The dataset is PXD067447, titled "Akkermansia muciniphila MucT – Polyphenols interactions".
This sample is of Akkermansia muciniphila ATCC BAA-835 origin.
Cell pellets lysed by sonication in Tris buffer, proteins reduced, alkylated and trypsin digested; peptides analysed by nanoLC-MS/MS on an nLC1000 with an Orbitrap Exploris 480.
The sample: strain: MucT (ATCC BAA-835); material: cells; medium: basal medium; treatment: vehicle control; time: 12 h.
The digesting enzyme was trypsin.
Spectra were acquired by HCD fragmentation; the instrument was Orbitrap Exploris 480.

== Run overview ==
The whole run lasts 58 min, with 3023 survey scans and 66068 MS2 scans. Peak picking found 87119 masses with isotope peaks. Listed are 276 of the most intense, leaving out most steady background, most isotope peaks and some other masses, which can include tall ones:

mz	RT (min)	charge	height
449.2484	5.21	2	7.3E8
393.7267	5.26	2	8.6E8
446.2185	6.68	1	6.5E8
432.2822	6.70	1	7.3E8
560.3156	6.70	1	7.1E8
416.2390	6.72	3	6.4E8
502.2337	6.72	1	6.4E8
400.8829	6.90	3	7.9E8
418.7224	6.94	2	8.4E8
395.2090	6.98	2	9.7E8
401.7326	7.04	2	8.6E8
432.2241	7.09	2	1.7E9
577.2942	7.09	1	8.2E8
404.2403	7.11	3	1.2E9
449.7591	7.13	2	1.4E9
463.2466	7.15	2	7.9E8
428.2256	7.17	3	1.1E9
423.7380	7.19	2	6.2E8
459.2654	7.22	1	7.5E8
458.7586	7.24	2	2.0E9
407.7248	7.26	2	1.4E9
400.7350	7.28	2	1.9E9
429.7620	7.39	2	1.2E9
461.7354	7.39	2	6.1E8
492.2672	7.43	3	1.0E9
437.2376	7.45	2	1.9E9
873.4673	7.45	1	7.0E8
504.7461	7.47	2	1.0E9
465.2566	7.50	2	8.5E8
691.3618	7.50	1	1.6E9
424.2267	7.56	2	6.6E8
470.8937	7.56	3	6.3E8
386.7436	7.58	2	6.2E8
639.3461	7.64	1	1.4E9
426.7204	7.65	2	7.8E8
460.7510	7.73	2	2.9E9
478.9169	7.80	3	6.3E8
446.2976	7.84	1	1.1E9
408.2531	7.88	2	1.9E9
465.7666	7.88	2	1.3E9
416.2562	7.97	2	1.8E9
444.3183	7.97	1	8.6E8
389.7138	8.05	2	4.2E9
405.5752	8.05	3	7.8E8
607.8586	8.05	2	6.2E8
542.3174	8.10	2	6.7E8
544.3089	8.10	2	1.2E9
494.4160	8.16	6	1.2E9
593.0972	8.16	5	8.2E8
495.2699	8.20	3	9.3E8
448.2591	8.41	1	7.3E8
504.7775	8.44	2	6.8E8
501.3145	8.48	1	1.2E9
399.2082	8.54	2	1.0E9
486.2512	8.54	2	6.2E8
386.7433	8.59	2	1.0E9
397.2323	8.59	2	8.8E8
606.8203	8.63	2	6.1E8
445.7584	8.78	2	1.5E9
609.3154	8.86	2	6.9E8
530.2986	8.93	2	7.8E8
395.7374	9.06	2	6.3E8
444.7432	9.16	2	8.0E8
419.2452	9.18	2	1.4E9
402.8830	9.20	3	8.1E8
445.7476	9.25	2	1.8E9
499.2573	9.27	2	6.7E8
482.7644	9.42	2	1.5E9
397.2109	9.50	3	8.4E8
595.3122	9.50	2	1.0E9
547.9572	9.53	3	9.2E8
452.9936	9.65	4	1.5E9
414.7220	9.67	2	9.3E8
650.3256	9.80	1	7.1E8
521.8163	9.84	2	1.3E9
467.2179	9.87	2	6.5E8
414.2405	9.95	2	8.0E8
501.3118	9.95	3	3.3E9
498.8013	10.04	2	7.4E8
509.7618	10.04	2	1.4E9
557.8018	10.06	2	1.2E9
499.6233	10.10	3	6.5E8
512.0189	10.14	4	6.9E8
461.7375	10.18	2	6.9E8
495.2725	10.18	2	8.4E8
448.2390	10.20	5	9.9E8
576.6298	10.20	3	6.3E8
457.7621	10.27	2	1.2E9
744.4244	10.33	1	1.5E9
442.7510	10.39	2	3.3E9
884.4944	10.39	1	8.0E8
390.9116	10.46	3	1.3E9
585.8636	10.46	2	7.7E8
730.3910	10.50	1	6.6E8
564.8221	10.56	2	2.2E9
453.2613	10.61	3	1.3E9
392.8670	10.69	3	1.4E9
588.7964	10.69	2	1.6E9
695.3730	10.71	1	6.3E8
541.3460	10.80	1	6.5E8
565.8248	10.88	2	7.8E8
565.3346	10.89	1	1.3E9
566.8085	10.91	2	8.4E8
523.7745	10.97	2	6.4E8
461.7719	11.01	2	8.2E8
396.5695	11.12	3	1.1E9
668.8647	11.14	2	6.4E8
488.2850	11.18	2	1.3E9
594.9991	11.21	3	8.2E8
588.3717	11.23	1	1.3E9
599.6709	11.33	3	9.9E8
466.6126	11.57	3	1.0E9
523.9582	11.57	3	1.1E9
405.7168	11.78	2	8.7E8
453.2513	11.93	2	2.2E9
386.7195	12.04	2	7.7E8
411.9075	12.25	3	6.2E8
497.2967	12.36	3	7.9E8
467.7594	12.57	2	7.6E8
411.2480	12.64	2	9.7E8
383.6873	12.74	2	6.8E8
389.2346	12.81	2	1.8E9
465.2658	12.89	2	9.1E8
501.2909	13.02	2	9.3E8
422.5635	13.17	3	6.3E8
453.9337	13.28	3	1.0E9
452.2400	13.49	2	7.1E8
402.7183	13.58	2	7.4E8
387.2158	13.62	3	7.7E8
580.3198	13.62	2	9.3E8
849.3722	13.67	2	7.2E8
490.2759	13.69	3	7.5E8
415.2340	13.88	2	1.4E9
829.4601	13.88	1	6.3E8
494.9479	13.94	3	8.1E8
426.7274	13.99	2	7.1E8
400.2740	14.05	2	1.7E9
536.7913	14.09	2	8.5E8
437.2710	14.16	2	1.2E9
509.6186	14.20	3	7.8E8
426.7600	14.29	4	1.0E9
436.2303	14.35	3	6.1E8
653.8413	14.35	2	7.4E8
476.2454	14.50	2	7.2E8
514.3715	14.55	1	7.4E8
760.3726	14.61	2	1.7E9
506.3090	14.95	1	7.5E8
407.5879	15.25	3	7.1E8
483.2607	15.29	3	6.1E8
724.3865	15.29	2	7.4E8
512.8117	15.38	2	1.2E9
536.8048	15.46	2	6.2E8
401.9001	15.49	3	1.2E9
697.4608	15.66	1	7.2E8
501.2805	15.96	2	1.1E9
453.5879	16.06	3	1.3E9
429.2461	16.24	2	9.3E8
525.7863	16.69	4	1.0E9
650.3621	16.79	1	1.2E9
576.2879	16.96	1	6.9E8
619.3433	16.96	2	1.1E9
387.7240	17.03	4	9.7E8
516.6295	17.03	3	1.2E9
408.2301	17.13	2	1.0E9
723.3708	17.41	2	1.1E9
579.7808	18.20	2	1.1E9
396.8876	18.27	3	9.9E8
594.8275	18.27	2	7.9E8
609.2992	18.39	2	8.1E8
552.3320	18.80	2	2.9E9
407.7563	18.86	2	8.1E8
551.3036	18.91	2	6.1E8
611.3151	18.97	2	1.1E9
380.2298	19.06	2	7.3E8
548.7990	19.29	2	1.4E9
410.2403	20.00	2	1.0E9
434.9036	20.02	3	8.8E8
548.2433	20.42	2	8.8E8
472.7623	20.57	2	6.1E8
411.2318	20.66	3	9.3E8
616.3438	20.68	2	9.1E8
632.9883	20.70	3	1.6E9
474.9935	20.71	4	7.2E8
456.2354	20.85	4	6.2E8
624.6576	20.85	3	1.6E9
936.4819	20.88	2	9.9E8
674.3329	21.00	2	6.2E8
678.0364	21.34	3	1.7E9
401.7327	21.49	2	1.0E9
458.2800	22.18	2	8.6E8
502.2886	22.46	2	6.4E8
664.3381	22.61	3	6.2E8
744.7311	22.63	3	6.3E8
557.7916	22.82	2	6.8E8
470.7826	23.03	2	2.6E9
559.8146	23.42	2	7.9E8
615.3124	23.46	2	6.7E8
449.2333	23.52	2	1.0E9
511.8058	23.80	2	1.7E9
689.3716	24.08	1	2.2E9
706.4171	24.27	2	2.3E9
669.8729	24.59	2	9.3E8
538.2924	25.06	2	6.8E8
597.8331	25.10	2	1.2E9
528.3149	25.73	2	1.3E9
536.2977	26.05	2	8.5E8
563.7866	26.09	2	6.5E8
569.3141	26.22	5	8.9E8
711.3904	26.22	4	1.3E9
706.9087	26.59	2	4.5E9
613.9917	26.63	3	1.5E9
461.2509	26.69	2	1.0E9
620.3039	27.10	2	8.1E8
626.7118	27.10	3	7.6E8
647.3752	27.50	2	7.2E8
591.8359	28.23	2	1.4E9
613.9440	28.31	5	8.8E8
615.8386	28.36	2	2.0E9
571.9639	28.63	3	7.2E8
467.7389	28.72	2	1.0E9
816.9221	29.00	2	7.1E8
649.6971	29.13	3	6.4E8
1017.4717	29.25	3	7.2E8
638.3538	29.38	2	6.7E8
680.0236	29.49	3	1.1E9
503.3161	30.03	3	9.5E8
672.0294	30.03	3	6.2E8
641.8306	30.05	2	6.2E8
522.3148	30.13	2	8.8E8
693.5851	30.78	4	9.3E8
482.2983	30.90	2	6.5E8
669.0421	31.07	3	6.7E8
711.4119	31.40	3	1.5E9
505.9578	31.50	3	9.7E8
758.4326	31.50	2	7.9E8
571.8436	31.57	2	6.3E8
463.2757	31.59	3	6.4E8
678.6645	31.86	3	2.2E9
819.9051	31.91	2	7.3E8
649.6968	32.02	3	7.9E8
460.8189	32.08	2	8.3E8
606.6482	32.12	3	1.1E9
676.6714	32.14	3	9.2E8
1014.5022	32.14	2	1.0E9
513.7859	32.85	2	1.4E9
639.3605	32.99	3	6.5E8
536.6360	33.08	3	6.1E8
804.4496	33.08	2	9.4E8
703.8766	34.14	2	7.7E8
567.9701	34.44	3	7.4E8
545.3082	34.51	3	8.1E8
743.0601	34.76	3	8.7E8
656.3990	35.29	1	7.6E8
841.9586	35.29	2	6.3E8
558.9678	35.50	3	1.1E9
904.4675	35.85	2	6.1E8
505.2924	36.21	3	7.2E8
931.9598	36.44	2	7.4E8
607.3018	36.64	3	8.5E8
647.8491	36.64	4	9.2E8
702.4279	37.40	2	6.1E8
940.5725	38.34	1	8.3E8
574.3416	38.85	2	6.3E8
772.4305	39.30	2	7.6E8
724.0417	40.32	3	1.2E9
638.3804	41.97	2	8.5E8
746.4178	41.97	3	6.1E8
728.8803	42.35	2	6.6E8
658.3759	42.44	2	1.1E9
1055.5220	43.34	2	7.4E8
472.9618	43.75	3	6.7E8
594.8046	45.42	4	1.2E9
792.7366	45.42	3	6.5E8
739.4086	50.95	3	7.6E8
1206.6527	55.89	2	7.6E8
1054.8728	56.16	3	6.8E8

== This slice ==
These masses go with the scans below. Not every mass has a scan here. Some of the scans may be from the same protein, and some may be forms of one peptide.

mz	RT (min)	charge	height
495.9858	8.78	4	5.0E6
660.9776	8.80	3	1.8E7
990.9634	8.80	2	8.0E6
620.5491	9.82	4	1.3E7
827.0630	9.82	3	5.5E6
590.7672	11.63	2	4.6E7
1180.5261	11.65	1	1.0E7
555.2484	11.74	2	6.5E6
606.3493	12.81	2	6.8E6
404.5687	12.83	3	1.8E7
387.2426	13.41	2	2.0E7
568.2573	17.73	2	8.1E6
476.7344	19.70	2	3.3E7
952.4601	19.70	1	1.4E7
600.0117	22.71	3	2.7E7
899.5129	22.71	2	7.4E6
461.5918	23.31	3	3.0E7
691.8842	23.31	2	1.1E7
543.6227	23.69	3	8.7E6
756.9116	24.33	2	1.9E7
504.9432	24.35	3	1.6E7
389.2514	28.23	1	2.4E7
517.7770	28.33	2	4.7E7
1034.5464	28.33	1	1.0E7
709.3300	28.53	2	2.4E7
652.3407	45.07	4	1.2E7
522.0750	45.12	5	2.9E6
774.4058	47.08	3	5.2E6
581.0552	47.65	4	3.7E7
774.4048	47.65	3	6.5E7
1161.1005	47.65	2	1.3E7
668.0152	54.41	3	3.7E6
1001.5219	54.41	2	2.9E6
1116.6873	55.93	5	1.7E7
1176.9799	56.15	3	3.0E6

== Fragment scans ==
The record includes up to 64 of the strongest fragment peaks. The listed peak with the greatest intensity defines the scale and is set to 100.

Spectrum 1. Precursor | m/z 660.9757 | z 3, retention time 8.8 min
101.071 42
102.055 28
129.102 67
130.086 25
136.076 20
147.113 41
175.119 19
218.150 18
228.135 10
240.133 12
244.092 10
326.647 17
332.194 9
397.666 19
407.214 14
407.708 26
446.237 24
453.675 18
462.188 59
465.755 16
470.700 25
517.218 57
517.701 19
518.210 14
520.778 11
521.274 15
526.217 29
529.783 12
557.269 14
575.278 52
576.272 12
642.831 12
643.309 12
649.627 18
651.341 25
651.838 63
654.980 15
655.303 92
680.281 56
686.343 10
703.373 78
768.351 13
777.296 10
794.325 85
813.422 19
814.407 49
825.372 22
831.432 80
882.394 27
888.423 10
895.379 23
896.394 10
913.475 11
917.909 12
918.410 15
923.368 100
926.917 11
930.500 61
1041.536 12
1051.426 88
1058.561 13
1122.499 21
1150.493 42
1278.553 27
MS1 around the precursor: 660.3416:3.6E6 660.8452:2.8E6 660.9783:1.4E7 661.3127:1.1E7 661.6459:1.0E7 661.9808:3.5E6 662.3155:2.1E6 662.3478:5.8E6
Peptide candidates:
1) MRNDYNEQVQKENNAK, probability 90%
Labelled peaks: y(1) = 147.113; y(2) = 218.150; y(3) = 332.194; y(4) = 446.237; y(5) = 575.278; y(6) = 703.373; y(7) = 831.432; y(8) = 930.500; y(8)++ = 465.755; y(9) = 1058.561; y(9)++ = 529.783; b(4) = 517.218; b(5) = 680.281; b(6) = 794.325; b(6)++ = 397.666; b(7) = 923.368; b(7)++ = 462.188; b(8) = 1051.426; b(8)++ = 526.217; b(9) = 1150.493; b(10) = 1278.553; b(12)++ = 768.351; b(13)++ = 825.372; b(14)++ = 882.394; b(15)++ = 917.909; y(1)-H2O = 129.102; y(1)-NH3 = 130.086; y(5)-H2O = 557.269; y(6)-NH3 = 686.343; y(7)-H2O = 813.422; y(7)-NH3 = 814.407; y(7)-H2O++ = 407.214; y(7)-NH3++ = 407.708; y(8)-NH3 = 913.475; y(9)-NH3 = 1041.536; y(9)-H2O++ = 520.778; y(9)-NH3++ = 521.274; b(6)-NH3 = 777.296; b(7)-NH3++ = 453.675; b(8)-NH3++ = 517.701; a(7) = 895.379; a(9) = 1122.499; parent-H2O+++ = 654.980; parent-NH3+++ = 655.303; int QV = 228.135; int NE = 244.092; imm(Q) = 101.071; imm(E) = 102.055; imm(Y) = 136.076; b(15)++ isotope = 918.410

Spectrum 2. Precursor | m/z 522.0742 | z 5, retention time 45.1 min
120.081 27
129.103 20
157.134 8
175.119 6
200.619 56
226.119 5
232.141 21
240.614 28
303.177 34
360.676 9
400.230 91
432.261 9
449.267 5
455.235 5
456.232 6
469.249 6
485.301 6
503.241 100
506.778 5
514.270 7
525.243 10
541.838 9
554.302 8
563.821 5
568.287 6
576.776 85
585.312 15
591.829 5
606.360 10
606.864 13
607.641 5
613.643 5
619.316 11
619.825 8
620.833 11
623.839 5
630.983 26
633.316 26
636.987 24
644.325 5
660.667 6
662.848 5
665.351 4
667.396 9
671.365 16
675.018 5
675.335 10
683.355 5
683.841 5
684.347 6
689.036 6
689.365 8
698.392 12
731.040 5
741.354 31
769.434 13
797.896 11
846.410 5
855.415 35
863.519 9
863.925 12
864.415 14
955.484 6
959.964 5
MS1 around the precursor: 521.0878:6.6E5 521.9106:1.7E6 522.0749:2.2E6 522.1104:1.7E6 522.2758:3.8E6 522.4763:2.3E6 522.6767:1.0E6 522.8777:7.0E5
Peptide candidates:
1) ERYRDLGDFITDLDKAIANPAGR, probability 99%
Labelled peaks: y(1) = 175.119; y(2) = 232.141; y(3) = 303.177; y(4) = 400.230; y(4)++ = 200.619; y(5) = 514.270; y(6) = 585.312; y(7) = 698.392; y(8) = 769.434; y(9)++ = 449.267; y(10)++ = 506.778; y(12)++ = 620.833; y(13)++ = 671.365; b(5)++ = 360.676; b(8)++ = 503.241; b(9)++ = 576.776; b(10)++ = 633.316; b(11)++ = 683.841; b(11)+++ = 456.232; b(12)++ = 741.354; b(13)++ = 797.896; b(14)++ = 855.415; b(16)+++ = 636.987; y(6)-NH3 = 568.287; y(13)-NH3++ = 662.848; b(14)-H2O++ = 846.410; int PAG = 226.119; imm(F) = 120.081; b(11)++ isotope = 684.347

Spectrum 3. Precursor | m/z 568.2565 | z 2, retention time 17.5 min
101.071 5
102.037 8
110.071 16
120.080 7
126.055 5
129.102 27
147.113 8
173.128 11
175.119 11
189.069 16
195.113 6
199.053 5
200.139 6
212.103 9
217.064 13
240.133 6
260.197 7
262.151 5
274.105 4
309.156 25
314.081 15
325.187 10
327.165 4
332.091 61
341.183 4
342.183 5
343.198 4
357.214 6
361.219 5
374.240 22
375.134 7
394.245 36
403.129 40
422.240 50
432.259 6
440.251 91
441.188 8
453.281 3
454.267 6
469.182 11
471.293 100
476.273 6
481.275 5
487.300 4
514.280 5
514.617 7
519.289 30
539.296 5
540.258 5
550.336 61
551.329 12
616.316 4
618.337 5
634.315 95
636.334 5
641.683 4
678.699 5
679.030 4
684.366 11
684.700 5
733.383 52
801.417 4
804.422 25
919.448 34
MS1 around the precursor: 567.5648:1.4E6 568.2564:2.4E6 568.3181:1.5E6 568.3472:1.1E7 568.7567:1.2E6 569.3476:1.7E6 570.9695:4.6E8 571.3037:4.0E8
Peptide candidates:
1) [+26.0157]-CSDAVDSAVSR, probability 85%
2) none of these, probability 15%
Labelled peaks: y(1) = 175.119; y(2) = 262.151; y(3) = 361.219; y(4) = 432.259; y(5) = 519.289; y(6) = 634.315; y(7) = 733.383; y(8) = 804.422; y(9) = 919.448; b(2) = 217.064; b(3) = 332.091; b(4) = 403.129; b(2)-H2O = 199.053; b(3)-H2O = 314.081; a(1) = 102.037; a(2) = 189.069; a(4) = 375.134; int SDA = 274.105

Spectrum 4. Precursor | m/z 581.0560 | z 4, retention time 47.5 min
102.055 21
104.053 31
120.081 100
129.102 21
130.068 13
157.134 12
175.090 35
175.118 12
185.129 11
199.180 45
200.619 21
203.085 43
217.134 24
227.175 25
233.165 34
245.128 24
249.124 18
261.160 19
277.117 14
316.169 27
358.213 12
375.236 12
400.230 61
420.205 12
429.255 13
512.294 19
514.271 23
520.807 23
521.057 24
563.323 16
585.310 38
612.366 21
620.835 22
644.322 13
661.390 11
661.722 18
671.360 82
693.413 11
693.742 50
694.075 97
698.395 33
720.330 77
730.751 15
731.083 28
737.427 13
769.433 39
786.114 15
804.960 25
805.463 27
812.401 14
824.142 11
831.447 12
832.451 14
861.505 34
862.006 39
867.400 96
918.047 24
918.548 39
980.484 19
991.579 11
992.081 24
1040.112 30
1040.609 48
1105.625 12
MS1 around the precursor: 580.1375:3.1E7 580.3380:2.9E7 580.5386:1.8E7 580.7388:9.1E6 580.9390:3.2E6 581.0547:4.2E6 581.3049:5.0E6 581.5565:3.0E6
Compared with scan 2, this peptide measures about 285.14 Da lighter. Recurring here: scan 2's y(4), y(4)++, y(5), y(6), y(7), y(8), y(12)++ and y(13)++.
Peptide candidates:
1) YRDLGDFITDLDKAIANPAGR, probability 99%
Labelled peaks: y(1) = 175.118; y(4) = 400.230; y(4)++ = 200.619; y(5) = 514.271; y(6) = 585.310; y(7) = 698.395; y(8) = 769.433; y(11)++ = 563.323; y(12)++ = 620.835; y(13)++ = 671.360; b(6) = 720.330; b(7) = 867.400; b(8) = 980.484; b(14)++ = 812.401; y(5)-NH3++ = 249.124; imm(F) = 120.081
Probable co-eluting peptide: MALILFEPFIIHRLKELGYVHTVR [z=5] - b(2) = 203.085; b(3) = 316.169; y(3) = 375.236; b(4) = 429.255; y(4) = 512.294; y(7) = 831.447

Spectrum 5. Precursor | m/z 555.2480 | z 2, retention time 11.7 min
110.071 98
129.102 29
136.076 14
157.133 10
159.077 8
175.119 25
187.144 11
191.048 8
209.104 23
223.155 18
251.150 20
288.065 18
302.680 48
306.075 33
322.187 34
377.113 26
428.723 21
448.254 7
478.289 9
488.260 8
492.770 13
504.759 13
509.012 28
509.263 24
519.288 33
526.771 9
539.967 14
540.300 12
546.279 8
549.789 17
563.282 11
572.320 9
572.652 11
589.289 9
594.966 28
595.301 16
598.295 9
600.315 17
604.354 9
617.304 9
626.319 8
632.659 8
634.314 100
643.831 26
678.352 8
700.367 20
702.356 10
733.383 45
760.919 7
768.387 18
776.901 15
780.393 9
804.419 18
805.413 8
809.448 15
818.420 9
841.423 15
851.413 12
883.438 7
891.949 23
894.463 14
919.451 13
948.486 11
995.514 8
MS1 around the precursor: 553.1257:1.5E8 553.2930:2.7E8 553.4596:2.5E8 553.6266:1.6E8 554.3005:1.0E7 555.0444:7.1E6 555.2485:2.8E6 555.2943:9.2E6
Relative to scan 3, this peptide measures about 26.02 Da lighter. Recurring here: scan 3's y(1), y(5), y(6), y(7), y(8) and y(9). Moved by the same mass: scan 3's b(2) to 191.048, b(3) to 306.075, b(4) to 377.113.
Peptide candidates:
1) CSDAVDSAVSR, probability 99%
Labelled peaks: y(1) = 175.119; y(5) = 519.288; y(6) = 634.314; y(7) = 733.383; y(8) = 804.419; y(9) = 919.451; b(2) = 191.048; b(3) = 306.075; b(4) = 377.113; b(3)-H2O = 288.065

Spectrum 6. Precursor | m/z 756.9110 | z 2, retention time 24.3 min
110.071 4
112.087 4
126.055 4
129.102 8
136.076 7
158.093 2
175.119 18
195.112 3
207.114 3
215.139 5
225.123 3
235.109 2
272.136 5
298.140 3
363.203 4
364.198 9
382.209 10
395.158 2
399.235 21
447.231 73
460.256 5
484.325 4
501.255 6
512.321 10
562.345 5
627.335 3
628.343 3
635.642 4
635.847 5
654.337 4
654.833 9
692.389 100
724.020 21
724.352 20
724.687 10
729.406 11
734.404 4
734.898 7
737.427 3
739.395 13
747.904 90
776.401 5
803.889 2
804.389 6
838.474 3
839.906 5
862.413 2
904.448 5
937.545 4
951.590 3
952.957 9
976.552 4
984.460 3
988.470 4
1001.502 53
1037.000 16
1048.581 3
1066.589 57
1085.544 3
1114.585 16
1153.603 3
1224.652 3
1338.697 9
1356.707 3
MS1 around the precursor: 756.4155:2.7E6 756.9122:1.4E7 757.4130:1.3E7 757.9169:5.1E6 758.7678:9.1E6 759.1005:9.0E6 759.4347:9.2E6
Peptide candidates:
1) EIRIPGATLDSANR, probability 99%
Labelled peaks: y(1) = 175.119; y(4) = 447.231; y(9) = 904.448; y(10) = 1001.502; y(10)++ = 501.255; y(11) = 1114.585; y(12)++ = 635.847; y(13)++ = 692.389; b(3) = 399.235; b(4) = 512.321; b(7) = 737.427; b(8) = 838.474; b(10) = 1066.589; b(12) = 1224.652; b(13) = 1338.697; y(1)-NH3 = 158.093; y(2)-NH3 = 272.136; y(12)-NH3++ = 627.335; b(2)-H2O = 225.123; b(3)-NH3 = 382.209; b(10)-H2O = 1048.581; a(2) = 215.139; a(4) = 484.325; parent-H2O++ = 747.904; imm(R-NH3) = 112.087

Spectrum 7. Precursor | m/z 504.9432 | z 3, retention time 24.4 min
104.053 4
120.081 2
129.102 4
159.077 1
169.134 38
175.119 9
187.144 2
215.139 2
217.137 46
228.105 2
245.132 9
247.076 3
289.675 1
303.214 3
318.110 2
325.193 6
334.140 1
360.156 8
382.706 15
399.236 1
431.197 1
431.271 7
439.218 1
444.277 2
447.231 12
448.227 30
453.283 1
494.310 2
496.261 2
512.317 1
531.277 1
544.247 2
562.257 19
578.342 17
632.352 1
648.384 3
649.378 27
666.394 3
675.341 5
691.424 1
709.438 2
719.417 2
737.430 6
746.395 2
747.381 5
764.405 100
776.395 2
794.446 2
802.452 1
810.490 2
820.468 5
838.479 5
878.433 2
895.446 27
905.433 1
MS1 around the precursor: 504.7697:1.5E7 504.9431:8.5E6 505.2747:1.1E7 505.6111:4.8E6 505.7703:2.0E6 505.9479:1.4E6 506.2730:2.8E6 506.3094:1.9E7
The same neutral mass as scan 6, in a different charge state and at about the same time. The peaks in common include that scan's b(3), b(4), b(7), b(8), y(1) and y(4).
Peptide candidates:
1) EIRIPGATLDSANR, probability 99%
Labelled peaks: y(1) = 175.119; y(4) = 447.231; y(5) = 562.257; y(6) = 675.341; y(7) = 776.395; b(3) = 399.236; b(4) = 512.317; b(6) = 666.394; b(7) = 737.430; b(8) = 838.479; y(5)-H2O = 544.247; b(4)-H2O = 494.310; b(6)-H2O = 648.384; b(7)-H2O = 719.417; b(8)-H2O = 820.468; a(2) = 215.139; a(7) = 709.438

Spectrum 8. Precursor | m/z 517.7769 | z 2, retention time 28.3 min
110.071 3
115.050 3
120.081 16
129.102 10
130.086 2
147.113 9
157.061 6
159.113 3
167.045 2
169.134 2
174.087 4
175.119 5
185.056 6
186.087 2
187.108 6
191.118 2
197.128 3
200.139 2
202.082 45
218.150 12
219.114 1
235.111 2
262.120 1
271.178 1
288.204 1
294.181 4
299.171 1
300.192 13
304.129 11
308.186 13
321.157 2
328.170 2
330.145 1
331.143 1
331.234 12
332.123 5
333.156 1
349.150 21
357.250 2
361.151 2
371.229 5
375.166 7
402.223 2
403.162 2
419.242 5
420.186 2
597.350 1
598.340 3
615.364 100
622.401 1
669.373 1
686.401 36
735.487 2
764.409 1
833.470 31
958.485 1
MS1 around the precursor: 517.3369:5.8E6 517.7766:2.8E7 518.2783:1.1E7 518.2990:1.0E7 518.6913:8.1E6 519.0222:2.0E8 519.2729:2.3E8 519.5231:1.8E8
Peptide candidates:
1) SNFAPVMLR, probability 99%
Labelled peaks: y(1) = 175.119; y(2) = 288.204; y(3) = 419.242; y(5) = 615.364; y(5)++ = 308.186; y(6) = 686.401; y(7) = 833.470; b(2) = 202.082; b(3) = 349.150; b(4) = 420.186; y(2)-NH3 = 271.178; y(5)-NH3 = 598.340; y(6)-NH3 = 669.373; b(2)-NH3 = 185.056; b(3)-H2O = 331.143; b(3)-NH3 = 332.123; b(4)-NH3 = 403.162; a(2) = 174.087; a(3) = 321.157; int PV-CO = 169.134; int FA-CO = 191.118; int PV = 197.128; int FA = 219.114; int NF = 262.120; int PVM = 328.170; int NFA = 333.156; imm(F) = 120.081

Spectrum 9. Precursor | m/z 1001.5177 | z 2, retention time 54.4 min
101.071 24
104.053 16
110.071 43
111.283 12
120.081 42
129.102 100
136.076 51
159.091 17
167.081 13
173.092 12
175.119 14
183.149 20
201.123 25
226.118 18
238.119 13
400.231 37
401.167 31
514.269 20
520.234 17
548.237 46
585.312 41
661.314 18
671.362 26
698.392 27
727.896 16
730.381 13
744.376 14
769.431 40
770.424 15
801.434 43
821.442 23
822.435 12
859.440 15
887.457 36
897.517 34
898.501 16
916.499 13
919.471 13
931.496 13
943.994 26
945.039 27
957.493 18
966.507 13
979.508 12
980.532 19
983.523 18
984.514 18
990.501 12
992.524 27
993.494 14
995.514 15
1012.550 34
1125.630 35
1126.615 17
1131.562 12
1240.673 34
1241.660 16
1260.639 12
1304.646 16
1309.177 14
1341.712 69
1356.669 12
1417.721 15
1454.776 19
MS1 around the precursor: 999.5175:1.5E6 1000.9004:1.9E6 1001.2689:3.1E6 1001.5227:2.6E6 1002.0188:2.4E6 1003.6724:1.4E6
Relative to scan 4, the neutral mass is about 319.17 Da lighter. The peaks in common include that scan's y(1), y(4), y(5), y(6), y(7), y(8) and y(13)++. Shifted by that mass: that scan's b(7) to 548.237 (b(5) here), b(8) to 661.314 (b(6) here).
Peptide candidates:
1) DLGDFITDLDKAIANPAGR, probability 99%
Labelled peaks: y(1) = 175.119; y(4) = 400.231; y(5) = 514.269; y(6) = 585.312; y(7) = 698.392; y(8) = 769.431; y(9) = 897.517; y(10) = 1012.550; y(11) = 1125.630; y(12) = 1240.673; y(13) = 1341.712; y(13)++ = 671.362; y(14) = 1454.776; y(14)++ = 727.896; y(15)++ = 801.434; y(17)++ = 887.457; y(18)++ = 943.994; b(4) = 401.167; b(5) = 548.237; b(6) = 661.314; b(12) = 1304.646; b(13) = 1417.721; y(10)-NH3 = 995.514; a(2) = 201.123; parent-H2O++ = 992.524; int PAG = 226.118; imm(F) = 120.081

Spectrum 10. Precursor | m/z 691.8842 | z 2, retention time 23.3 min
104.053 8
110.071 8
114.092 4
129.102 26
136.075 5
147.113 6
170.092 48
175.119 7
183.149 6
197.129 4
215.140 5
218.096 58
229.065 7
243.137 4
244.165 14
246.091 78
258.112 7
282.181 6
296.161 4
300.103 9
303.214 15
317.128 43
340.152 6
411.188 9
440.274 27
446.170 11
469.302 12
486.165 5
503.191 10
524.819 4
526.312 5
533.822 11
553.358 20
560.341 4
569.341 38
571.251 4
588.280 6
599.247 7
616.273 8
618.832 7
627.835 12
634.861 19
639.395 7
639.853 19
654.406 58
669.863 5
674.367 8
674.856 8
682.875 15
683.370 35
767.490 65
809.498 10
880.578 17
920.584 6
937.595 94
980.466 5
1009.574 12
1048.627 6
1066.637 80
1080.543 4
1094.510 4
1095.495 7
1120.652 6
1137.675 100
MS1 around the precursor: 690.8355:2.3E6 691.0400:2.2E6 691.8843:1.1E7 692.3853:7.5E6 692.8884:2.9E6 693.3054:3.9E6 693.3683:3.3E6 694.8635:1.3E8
Peptide candidates:
1) NMAEGLLTLHRK, probability 99%
Labelled peaks: y(1) = 147.113; y(2) = 303.214; y(3) = 440.274; y(4) = 553.358; y(5) = 654.406; y(6) = 767.490; y(7) = 880.578; y(8) = 937.595; y(8)++ = 469.302; y(9) = 1066.637; y(9)++ = 533.822; y(10) = 1137.675; y(10)++ = 569.341; y(11)++ = 634.861; b(2) = 246.091; b(3) = 317.128; b(4) = 446.170; b(5) = 503.191; b(6) = 616.273; b(10) = 1080.543; b(11)++ = 618.832; y(1)-H2O = 129.102; y(9)-H2O = 1048.627; y(9)-H2O++ = 524.819; y(10)-NH3 = 1120.652; y(10)-H2O++ = 560.341; b(2)-NH3 = 229.065; b(3)-NH3 = 300.103; b(5)-NH3 = 486.165; b(6)-NH3 = 599.247; a(2) = 218.096; a(6) = 588.280; parent-H2O++ = 682.875; parent-NH3++ = 683.370; int LT-H2O = 197.129; int LT = 215.140; imm(M) = 104.053; imm(H) = 110.071

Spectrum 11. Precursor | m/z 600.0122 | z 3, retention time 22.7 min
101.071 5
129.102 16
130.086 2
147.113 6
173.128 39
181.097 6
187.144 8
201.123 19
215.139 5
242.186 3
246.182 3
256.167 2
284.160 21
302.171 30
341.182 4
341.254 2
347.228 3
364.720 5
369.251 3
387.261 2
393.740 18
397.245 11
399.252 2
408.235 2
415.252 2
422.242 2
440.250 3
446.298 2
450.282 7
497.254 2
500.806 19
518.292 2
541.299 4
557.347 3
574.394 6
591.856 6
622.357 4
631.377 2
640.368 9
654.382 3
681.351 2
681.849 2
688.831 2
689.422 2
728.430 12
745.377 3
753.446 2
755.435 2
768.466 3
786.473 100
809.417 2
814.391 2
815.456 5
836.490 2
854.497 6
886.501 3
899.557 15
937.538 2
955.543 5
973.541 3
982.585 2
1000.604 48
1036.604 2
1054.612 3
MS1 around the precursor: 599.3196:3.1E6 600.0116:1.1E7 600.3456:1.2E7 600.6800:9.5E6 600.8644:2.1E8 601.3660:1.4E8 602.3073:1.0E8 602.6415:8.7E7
Peptide candidates:
1) LRDKLGAASASPLETLR, probability 90%
Labelled peaks: y(4) = 518.292; y(5) = 631.377; y(6) = 728.430; y(6)++ = 364.720; y(7) = 815.456; y(7)++ = 408.235; y(8) = 886.501; y(9) = 973.541
Probable co-eluting peptide: SITLPDKVTVK [z=2] - y(1) = 147.113; b(2) = 201.123; y(2) = 246.182; b(3) = 302.171; y(3) = 347.228; b(4) = 415.252; y(4) = 446.298; y(5) = 574.394; y(6) = 689.422; b(7) = 755.435; y(7) = 786.473; b(8) = 854.497; y(8) = 899.557; b(9) = 955.543; y(9) = 1000.604; b(10) = 1054.612

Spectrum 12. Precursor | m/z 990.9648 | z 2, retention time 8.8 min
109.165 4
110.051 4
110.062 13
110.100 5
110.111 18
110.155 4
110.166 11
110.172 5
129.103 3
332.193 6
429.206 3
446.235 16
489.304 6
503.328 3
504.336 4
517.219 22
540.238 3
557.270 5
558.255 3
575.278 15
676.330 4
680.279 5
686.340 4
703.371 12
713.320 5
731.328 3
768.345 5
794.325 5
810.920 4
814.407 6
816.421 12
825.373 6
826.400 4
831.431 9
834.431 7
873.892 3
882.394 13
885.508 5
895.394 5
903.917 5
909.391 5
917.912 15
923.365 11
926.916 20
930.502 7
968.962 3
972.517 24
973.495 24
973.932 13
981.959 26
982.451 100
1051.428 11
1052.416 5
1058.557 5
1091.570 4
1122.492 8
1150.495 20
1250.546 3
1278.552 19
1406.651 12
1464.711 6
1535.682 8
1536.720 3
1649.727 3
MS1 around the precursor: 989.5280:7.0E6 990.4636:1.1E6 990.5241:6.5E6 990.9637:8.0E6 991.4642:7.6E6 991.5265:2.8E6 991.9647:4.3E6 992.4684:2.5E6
Same neutral mass as scan 1, in a different charge state and at about the same time. Shared peaks include scan 1's b(15)++, y(3), y(4), y(5), y(6), y(7), y(8) and y(9).
Peptide candidates:
1) MRNDYNEQVQKENNAK, probability 99%
Labelled peaks: y(3) = 332.193; y(4) = 446.235; y(5) = 575.278; y(6) = 703.371; y(7) = 831.431; y(8) = 930.502; y(9) = 1058.557; y(12) = 1464.711; b(4) = 517.219; b(5) = 680.279; b(6) = 794.325; b(7) = 923.365; b(8) = 1051.428; b(9) = 1150.495; b(10) = 1278.552; b(11) = 1406.651; b(12) = 1535.682; b(12)++ = 768.345; b(13) = 1649.727; b(13)++ = 825.373; b(14)++ = 882.394; b(15)++ = 917.912; y(1)-H2O = 129.103; y(4)-NH3 = 429.206; y(5)-H2O = 557.270; y(5)-NH3 = 558.255; y(6)-NH3 = 686.340; y(7)-NH3 = 814.407; b(15)-NH3++ = 909.391; a(9) = 1122.492; parent-H2O++ = 981.959; parent-NH3++ = 982.451

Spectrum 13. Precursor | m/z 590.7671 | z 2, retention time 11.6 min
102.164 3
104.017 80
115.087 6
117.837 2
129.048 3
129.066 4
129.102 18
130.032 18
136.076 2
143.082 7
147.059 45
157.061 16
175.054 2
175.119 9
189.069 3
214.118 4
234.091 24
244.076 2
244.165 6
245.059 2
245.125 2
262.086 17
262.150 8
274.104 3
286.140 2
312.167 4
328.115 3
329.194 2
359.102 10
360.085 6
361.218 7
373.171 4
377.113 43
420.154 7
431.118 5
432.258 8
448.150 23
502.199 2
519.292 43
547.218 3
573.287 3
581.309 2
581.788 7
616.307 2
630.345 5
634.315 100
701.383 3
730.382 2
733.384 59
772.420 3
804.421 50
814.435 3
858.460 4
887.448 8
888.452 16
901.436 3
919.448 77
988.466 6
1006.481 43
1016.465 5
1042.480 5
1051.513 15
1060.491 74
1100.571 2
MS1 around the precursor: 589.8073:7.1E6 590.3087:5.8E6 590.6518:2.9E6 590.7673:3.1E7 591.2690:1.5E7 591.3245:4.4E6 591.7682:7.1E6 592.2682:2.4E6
Against scan 5, this peptide measures about 71.04 Da heavier. Recurring here: scan 5's y(1), y(5), y(6), y(7), y(8) and y(9). Moved by the same mass: that scan's b(2) to 262.086, b(3) to 377.113, b(4) to 448.150.
Peptide candidates:
1) C[+71.0371]SDAVDSAVSR, probability 90%
Labelled peaks: y(1) = 175.119; y(2) = 262.150; y(3) = 361.218; y(4) = 432.258; y(5) = 519.292; y(6) = 634.315; y(7) = 733.384; y(8) = 804.421; y(9) = 919.448; y(10) = 1006.481; b(2) = 262.086; b(3) = 377.113; b(4) = 448.150; b(5) = 547.218; y(2)-NH3 = 245.125; y(6)-H2O = 616.307; y(9)-H2O = 901.436; y(10)-H2O = 988.466; b(2)-H2O = 244.076; b(3)-H2O = 359.102; a(1) = 147.059; a(2) = 234.091; a(4) = 420.154; int SDA = 274.104; int DAV = 286.140; int SDAV = 373.171

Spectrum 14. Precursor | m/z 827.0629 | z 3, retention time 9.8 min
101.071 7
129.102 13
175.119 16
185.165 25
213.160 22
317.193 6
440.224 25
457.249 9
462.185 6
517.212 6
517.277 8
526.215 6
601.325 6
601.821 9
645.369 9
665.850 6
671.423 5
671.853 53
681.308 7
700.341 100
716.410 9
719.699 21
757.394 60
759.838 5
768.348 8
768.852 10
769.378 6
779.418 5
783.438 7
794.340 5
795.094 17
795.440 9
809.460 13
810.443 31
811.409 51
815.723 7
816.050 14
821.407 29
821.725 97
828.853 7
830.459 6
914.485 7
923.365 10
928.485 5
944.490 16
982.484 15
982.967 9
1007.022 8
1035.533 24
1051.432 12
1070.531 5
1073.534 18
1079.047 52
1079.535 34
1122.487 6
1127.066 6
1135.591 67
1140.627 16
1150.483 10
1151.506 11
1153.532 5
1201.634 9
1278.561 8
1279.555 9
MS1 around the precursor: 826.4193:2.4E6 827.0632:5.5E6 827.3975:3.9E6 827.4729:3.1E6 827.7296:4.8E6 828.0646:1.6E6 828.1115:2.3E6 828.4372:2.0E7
Against scan 12, the neutral mass is about 498.25 Da heavier. Recurring here: that scan's b(4), b(6), b(7), b(8), b(9), b(10) and b(12)++. Shifted by that mass: scan 12's y(3) to 830.459 (y(8) here), y(4) to 944.490 (y(9) here), y(5) to 1073.534 (y(10) here), y(6) to 1201.634 (y(11) here).
Peptide candidates:
1) MRNDYNEQVQKENNAKAEAAR, probability 99%
Labelled peaks: y(1) = 175.119; y(3) = 317.193; y(5) = 517.277; y(6) = 645.369; y(7) = 716.410; y(8) = 830.459; y(9) = 944.490; y(10) = 1073.534; y(11) = 1201.634; y(11)++ = 601.325; b(4) = 517.212; b(6) = 794.340; b(7) = 923.365; b(7)++ = 462.185; b(8) = 1051.432; b(8)++ = 526.215; b(9) = 1150.483; b(10) = 1278.561; b(12)++ = 768.348; b(12)-NH3++ = 759.838; imm(Q) = 101.071; b(12)++ isotope = 768.852; b(10) isotope = 1279.555

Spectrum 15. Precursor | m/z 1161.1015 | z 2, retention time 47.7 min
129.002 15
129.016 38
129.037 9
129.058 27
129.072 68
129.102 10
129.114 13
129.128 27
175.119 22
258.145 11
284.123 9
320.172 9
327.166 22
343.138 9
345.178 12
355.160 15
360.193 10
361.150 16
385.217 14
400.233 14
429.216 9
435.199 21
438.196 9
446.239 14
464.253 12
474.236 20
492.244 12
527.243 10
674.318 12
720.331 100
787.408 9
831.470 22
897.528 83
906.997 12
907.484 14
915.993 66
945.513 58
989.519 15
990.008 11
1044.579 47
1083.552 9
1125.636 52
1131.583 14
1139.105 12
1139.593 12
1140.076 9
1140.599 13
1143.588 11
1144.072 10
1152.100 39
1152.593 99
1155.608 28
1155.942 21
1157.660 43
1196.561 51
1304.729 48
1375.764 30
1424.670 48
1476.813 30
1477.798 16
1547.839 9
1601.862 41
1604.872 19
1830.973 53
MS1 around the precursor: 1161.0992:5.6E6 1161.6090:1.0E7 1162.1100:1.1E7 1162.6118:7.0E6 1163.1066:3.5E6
Same neutral mass as scan 4, at another charge and at about the same time. Recurring here: that scan's b(6), y(1) and y(4).
Peptide candidates:
1) YRDLGDFITDLDKAIANPAGR, probability 90%
Labelled peaks: y(1) = 175.119; y(4) = 400.233; y(9) = 897.528; y(11) = 1125.636; y(15) = 1601.862; b(2) = 320.172; b(3) = 435.199; b(6) = 720.331; b(10) = 1196.561; b(12) = 1424.670; parent-H2O++ = 1152.100; parent-NH3++ = 1152.593; int RDL = 385.217; imm(R) = 129.114
Probable co-eluting peptide: SGISFPEGATAFLVNGNSSLVVR [z=2] - b(3) = 258.145; b(4) = 345.178; b(5) = 492.244; y(8) = 831.470; y(9) = 945.513; y(10) = 1044.579; y(11) = 1157.660; y(12) = 1304.729; y(13) = 1375.764; y(14) = 1476.813; y(16) = 1604.872; y(18) = 1830.973

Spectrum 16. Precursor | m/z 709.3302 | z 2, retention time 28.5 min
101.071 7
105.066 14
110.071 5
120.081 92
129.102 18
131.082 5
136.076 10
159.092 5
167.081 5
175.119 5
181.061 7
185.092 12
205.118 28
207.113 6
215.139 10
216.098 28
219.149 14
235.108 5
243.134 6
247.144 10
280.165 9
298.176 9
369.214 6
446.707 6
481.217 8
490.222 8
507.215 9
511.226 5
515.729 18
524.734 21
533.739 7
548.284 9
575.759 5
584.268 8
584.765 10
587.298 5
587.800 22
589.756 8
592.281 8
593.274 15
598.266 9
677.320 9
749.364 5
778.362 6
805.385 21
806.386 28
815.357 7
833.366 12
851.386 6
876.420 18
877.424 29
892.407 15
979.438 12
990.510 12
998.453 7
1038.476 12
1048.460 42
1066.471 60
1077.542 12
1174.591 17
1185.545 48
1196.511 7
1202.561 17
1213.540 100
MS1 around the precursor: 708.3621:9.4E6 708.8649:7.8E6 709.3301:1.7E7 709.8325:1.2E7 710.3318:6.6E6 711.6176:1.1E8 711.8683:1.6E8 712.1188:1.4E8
Peptide candidates:
1) SQGYRWNSSFVS, probability 99%
Labelled peaks: y(2) = 205.118; y(10) = 1202.561; b(2) = 216.098; b(5) = 592.281; b(6) = 778.362; b(7) = 892.407; b(7)++ = 446.707; b(8) = 979.438; b(8)++ = 490.222; b(9) = 1066.471; b(9)++ = 533.739; b(10) = 1213.540; y(10)-NH3++ = 593.274; b(8)-H2O++ = 481.217; b(9)-H2O = 1048.460; b(9)-H2O++ = 524.734; b(10)-NH3 = 1196.511; b(10)-H2O++ = 598.266; a(9) = 1038.476; a(10) = 1185.545; int SF-CO = 207.113; int FV-CO = 219.149; int SF = 235.108; int FV = 247.144; imm(Q) = 101.071; imm(F) = 120.081; imm(Y) = 136.076; imm(W) = 159.092

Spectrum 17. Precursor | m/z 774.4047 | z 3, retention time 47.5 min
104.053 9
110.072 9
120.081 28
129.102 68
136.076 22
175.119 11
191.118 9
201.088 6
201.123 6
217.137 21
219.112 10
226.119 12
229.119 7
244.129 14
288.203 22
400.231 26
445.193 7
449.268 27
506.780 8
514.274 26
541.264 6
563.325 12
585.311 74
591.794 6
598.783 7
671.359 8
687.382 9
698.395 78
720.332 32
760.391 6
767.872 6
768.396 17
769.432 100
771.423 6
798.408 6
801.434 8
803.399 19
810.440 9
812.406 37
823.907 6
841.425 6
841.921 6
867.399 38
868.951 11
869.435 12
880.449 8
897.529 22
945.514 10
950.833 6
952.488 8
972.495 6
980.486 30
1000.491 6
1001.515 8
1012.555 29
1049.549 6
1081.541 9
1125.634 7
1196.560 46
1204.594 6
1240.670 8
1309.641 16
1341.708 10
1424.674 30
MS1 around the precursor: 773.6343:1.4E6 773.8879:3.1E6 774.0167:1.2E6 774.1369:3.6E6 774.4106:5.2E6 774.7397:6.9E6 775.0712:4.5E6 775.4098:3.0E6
The same neutral mass as scan 4, in a different charge state and at about the same time. The peaks in common include scan 4's y(1), y(4), y(5), y(6), y(7), y(8), y(11)++ and y(13)++.
Peptide candidates:
1) YRDLGDFITDLDKAIANPAGR, probability 99%
Labelled peaks: y(1) = 175.119; y(4) = 400.231; y(5) = 514.274; y(6) = 585.311; y(7) = 698.395; y(8) = 769.432; y(9) = 897.529; y(9)++ = 449.268; y(10) = 1012.555; y(10)++ = 506.780; y(11) = 1125.634; y(11)++ = 563.325; y(12) = 1240.670; y(13) = 1341.708; y(13)++ = 671.359; y(15)++ = 801.434; y(19)++ = 1001.515; b(6) = 720.332; b(7) = 867.399; b(8) = 980.486; b(9) = 1081.541; b(9)++ = 541.264; b(10) = 1196.560; b(10)++ = 598.783; b(11) = 1309.641; b(12) = 1424.674; b(14)++ = 812.406; b(15)++ = 868.951; b(13)-H2O++ = 767.872; b(14)-H2O++ = 803.399; b(17)-H2O++ = 952.488; parent-H2O+++ = 768.396; int DL-CO = 201.123; int PAG = 226.119; int DL = 229.119; int DK = 244.129; int TDLD = 445.193; imm(F) = 120.081; imm(Y) = 136.076

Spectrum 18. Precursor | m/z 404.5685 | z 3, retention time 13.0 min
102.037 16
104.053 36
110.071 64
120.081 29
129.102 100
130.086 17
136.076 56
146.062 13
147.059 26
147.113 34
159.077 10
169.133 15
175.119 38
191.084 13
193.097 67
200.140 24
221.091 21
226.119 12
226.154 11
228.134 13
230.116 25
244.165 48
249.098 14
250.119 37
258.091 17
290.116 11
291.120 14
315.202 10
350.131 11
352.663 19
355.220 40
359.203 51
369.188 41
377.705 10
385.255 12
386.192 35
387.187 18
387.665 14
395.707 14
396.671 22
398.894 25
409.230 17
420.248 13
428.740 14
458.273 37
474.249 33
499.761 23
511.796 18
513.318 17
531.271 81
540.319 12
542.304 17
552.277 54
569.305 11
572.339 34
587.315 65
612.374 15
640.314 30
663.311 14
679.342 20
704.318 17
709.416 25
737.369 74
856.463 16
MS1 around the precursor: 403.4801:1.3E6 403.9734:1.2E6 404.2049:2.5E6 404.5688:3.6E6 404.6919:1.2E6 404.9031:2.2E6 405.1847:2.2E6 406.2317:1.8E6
Peptide candidates:
1) KNIFHGGITPK, probability 99%
Labelled peaks: y(1) = 147.113; y(2) = 244.165; y(6) = 572.339; y(8) = 856.463; y(8)++ = 428.740; y(10)++ = 542.304; b(7)++ = 377.705; y(1)-H2O = 129.102; y(1)-NH3 = 130.086; y(2)-H2O = 226.154; b(2)-NH3 = 226.119; b(7)-NH3 = 737.369; b(7)-NH3++ = 369.188; parent-NH3+++ = 398.894; int GGI = 228.134; imm(H) = 110.071; imm(F) = 120.081

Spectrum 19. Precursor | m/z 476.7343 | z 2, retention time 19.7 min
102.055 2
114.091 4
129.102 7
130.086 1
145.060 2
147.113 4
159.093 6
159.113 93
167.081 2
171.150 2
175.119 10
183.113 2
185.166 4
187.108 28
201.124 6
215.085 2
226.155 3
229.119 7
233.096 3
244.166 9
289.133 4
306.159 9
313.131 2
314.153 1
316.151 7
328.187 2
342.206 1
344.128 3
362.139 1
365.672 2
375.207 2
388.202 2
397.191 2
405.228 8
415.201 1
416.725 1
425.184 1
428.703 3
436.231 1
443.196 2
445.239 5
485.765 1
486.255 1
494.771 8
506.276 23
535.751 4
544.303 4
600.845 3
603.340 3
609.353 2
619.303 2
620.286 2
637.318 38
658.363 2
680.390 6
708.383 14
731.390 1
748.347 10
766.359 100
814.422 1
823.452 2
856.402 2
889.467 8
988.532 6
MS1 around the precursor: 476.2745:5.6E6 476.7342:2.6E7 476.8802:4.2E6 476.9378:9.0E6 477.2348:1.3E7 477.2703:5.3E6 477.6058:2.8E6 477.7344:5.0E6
Peptide candidates:
1) SVEMTVMR, probability 99%
Labelled peaks: y(1) = 175.119; y(2) = 306.159; y(3) = 405.228; y(4) = 506.276; y(5) = 637.318; y(6) = 766.359; b(2) = 187.108; b(3) = 316.151; y(2)-NH3 = 289.133; y(3)-NH3 = 388.202; y(5)-H2O = 619.303; y(5)-NH3 = 620.286; y(6)-H2O = 748.347; a(2) = 159.113; int TV-H2O = 183.113; int TV = 201.124; int MT-H2O = 215.085; int MT = 233.096; int EMT-H2O = 344.128; int EMT = 362.139; imm(E) = 102.055
Probable co-eluting peptide: LDLVVGTQKYHR [z=3] - b(2) = 229.119; y(4) = 603.340; y(5) = 731.390; y(7) = 889.467; y(8) = 988.532

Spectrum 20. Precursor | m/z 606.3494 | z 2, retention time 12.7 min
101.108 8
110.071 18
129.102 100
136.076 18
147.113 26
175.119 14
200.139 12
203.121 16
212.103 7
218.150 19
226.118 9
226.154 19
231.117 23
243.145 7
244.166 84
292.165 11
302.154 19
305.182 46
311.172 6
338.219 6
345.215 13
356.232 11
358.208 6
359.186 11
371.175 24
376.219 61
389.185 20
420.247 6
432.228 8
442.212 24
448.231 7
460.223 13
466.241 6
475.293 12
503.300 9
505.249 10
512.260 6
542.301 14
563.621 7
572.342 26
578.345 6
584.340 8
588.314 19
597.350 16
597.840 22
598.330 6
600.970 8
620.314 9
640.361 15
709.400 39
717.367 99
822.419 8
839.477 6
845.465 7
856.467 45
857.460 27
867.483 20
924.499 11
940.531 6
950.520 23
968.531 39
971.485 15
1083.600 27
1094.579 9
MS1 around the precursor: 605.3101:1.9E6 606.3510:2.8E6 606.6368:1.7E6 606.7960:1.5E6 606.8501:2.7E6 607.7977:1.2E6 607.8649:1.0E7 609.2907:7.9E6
The same neutral mass as scan 18, in a different charge state and at about the same time. The peaks in common include scan 18's y(1), y(2), y(6), y(8) and y(10)++.
Peptide candidates:
1) KNIFHGGITPK, probability 99%
Labelled peaks: y(1) = 147.113; y(2) = 244.166; y(3) = 345.215; y(6) = 572.342; y(7) = 709.400; y(8) = 856.467; y(10) = 1083.600; y(10)++ = 542.301; b(2) = 243.145; b(3) = 356.232; b(4) = 503.300; b(5) = 640.361; b(8) = 867.483; b(9) = 968.531; y(1)-H2O = 129.102; y(2)-H2O = 226.154; b(2)-NH3 = 226.118; b(3)-H2O = 338.219; b(9)-H2O = 950.520; a(1) = 101.108; a(9) = 940.531; parent-H2O++ = 597.350; parent-NH3++ = 597.840; int NIFH = 512.260; imm(H) = 110.071

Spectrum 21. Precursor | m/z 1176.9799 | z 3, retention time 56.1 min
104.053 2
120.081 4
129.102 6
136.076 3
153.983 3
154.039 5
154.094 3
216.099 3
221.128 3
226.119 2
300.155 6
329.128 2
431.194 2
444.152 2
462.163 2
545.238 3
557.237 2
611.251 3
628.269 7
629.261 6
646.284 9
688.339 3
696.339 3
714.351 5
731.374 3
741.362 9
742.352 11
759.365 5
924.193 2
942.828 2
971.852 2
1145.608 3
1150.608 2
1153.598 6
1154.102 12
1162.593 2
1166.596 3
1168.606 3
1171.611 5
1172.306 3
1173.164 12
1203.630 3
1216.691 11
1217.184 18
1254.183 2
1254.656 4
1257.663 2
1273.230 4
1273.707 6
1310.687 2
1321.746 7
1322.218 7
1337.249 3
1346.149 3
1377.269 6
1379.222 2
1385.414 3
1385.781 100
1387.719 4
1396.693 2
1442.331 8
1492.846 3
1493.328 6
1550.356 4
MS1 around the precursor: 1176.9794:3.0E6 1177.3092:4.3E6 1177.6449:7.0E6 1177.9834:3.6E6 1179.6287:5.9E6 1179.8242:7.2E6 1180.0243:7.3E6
Peptide candidates:
1) LADMNTLPQISPQAALNLVRNMAEGLLTLHRK, probability 90%
Labelled peaks: y(21)++ = 1173.164; y(22)++ = 1216.691; y(23)++ = 1273.230; y(24)++ = 1337.249; y(25)++ = 1385.781; y(26)++ = 1442.331; y(27)++ = 1492.846; b(3) = 300.155; b(4) = 431.194; b(5) = 545.238; b(6) = 646.284; b(7) = 759.365; y(1)-H2O = 129.102; y(25)-NH3++ = 1377.269; b(6)-H2O = 628.269; b(6)-NH3 = 629.261; b(7)-H2O = 741.362; b(7)-NH3 = 742.352; b(11)-H2O = 1166.596; a(7) = 731.374; int NT = 216.099; int PQ = 226.119; int DMNT = 462.163; imm(M) = 104.053; y(22)++ isotope = 1217.184

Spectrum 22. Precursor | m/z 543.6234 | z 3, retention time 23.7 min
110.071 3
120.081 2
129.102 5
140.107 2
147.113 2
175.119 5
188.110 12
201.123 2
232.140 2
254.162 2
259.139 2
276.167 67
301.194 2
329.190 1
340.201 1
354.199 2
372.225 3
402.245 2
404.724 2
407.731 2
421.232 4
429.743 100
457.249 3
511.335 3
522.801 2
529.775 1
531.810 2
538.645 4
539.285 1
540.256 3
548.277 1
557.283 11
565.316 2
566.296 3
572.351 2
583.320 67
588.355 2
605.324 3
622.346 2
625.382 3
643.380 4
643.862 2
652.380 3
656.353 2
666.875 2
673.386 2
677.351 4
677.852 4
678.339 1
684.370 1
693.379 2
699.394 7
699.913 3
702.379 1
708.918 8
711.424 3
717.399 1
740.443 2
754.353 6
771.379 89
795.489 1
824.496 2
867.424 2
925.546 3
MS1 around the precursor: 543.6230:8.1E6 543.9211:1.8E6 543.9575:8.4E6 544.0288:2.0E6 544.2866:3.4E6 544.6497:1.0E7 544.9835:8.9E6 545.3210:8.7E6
Peptide candidates:
1) RVWDVDPRLTDTR, probability 99%
Labelled peaks: y(1) = 175.119; y(2) = 276.167; y(5) = 605.324; y(7)++ = 429.743; b(4) = 557.283; b(5) = 656.353; b(6) = 771.379; b(11)++ = 677.351; y(2)-NH3 = 259.139; y(7)-NH3++ = 421.232; y(11)-H2O++ = 678.339; b(2)-NH3++ = 120.081; b(4)-NH3 = 540.256; b(6)-NH3 = 754.353; int PR = 254.162; int PRLTD = 583.320; int PRLTDT = 684.370; b(11)++ isotope = 677.852

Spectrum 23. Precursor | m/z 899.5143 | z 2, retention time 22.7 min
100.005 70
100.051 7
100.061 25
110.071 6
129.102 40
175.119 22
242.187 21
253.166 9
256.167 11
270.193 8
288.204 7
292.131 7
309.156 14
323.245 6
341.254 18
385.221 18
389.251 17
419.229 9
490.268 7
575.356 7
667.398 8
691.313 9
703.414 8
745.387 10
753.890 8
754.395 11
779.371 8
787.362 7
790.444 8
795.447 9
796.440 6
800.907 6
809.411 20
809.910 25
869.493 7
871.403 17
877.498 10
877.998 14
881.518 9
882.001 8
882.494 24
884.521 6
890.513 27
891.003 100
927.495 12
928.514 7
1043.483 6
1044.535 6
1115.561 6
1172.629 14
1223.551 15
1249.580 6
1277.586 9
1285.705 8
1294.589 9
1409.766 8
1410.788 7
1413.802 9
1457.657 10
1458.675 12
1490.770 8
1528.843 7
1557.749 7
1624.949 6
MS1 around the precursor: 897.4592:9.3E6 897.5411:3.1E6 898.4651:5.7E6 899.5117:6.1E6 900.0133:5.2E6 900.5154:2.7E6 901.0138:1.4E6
Peptide candidates:
1) LRDKLGAASASPLETLR, probability 90%
Labelled peaks: y(1) = 175.119; y(2) = 288.204; y(3) = 389.251; y(12) = 1172.629; y(13) = 1285.705; y(14) = 1413.802; y(15) = 1528.843; b(2) = 270.193; b(3) = 385.221; b(14) = 1409.766; b(2)-NH3 = 253.166; parent-H2O++ = 890.513; parent-NH3++ = 891.003

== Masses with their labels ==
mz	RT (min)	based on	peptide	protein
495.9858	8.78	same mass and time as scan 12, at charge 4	MRNDYNEQVQKENNAK	Serine/threonine protein kinase (B2UM91)
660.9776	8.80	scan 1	MRNDYNEQVQKENNAK	Serine/threonine protein kinase (B2UM91)
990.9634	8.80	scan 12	MRNDYNEQVQKENNAK	Serine/threonine protein kinase (B2UM91)
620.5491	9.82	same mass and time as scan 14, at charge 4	MRNDYNEQVQKENNAKAEAAR	Serine/threonine protein kinase (B2UM91)
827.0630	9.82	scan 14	MRNDYNEQVQKENNAKAEAAR	Serine/threonine protein kinase (B2UM91)
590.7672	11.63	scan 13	C[+71.0371]SDAVDSAVSR	Serine/threonine protein kinase (B2UM91)
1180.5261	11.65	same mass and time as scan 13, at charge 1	C[+71.0371]SDAVDSAVSR	Serine/threonine protein kinase (B2UM91)
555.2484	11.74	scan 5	CSDAVDSAVSR	Serine/threonine protein kinase (B2UM91)
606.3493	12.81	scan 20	KNIFHGGITPK	Serine/threonine protein kinase (B2UM91)
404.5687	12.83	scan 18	KNIFHGGITPK	Serine/threonine protein kinase (B2UM91)
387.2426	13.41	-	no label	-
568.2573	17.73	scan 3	[+26.0157]-CSDAVDSAVSR	Serine/threonine protein kinase (B2UM91)
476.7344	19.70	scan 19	SVEMTVMR	Two component transcriptional regulator, winged helix family (B2UMJ0)
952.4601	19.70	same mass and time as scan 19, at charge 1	SVEMTVMR	Two component transcriptional regulator, winged helix family (B2UMJ0)
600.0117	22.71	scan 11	LRDKLGAASASPLETLR	Two component transcriptional regulator, winged helix family (B2UMJ0)
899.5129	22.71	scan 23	LRDKLGAASASPLETLR	Two component transcriptional regulator, winged helix family (B2UMJ0)
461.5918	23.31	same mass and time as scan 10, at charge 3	NMAEGLLTLHRK	Serine/threonine protein kinase (B2UM91)
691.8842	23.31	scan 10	NMAEGLLTLHRK	Serine/threonine protein kinase (B2UM91)
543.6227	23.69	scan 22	RVWDVDPRLTDTR	Two component transcriptional regulator, winged helix family (B2UMJ0)
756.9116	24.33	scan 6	EIRIPGATLDSANR	Two component transcriptional regulator, winged helix family (B2UMJ0)
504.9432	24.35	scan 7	EIRIPGATLDSANR	Two component transcriptional regulator, winged helix family (B2UMJ0)
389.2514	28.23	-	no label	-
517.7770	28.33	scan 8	SNFAPVMLR	Serine/threonine protein kinase (B2UM91)
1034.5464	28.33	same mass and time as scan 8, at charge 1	SNFAPVMLR	Serine/threonine protein kinase (B2UM91)
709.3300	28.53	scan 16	SQGYRWNSSFVS	Two component transcriptional regulator, winged helix family (B2UMJ0)
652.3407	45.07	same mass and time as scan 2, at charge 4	ERYRDLGDFITDLDKAIANPAGR	Serine/threonine protein kinase (B2UM91)
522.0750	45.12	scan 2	ERYRDLGDFITDLDKAIANPAGR	Serine/threonine protein kinase (B2UM91)
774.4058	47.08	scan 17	YRDLGDFITDLDKAIANPAGR	Serine/threonine protein kinase (B2UM91)
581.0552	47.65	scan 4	YRDLGDFITDLDKAIANPAGR	Serine/threonine protein kinase (B2UM91)
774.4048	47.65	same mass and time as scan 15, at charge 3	YRDLGDFITDLDKAIANPAGR	Serine/threonine protein kinase (B2UM91)
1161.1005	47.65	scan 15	YRDLGDFITDLDKAIANPAGR	Serine/threonine protein kinase (B2UM91)
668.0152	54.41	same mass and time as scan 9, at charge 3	DLGDFITDLDKAIANPAGR	Serine/threonine protein kinase (B2UM91)
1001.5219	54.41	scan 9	DLGDFITDLDKAIANPAGR	Serine/threonine protein kinase (B2UM91)
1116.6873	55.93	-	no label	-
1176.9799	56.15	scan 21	LADMNTLPQISPQAALNLVRNMAEGLLTLHRK	Serine/threonine protein kinase (B2UM91)

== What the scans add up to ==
- Scans 1, 2, 3, 4, 5, 8, 9, 10, 12, 13, 14, 15, 17, 18, 20 and 21: 10 peptides of Serine/threonine protein kinase (Amuc_0196, B2UM91). These scans cover residues 40-48, 104-145, 224-234, 242-264 and 318-338 of its 547 residues.
- Scans 6, 7, 11, 16, 19, 22 and 23: 5 peptides of Two component transcriptional regulator, winged helix family (Amuc_1728, B2UMJ0). These scans cover residues 133-146 and 185-234 of its 234 residues.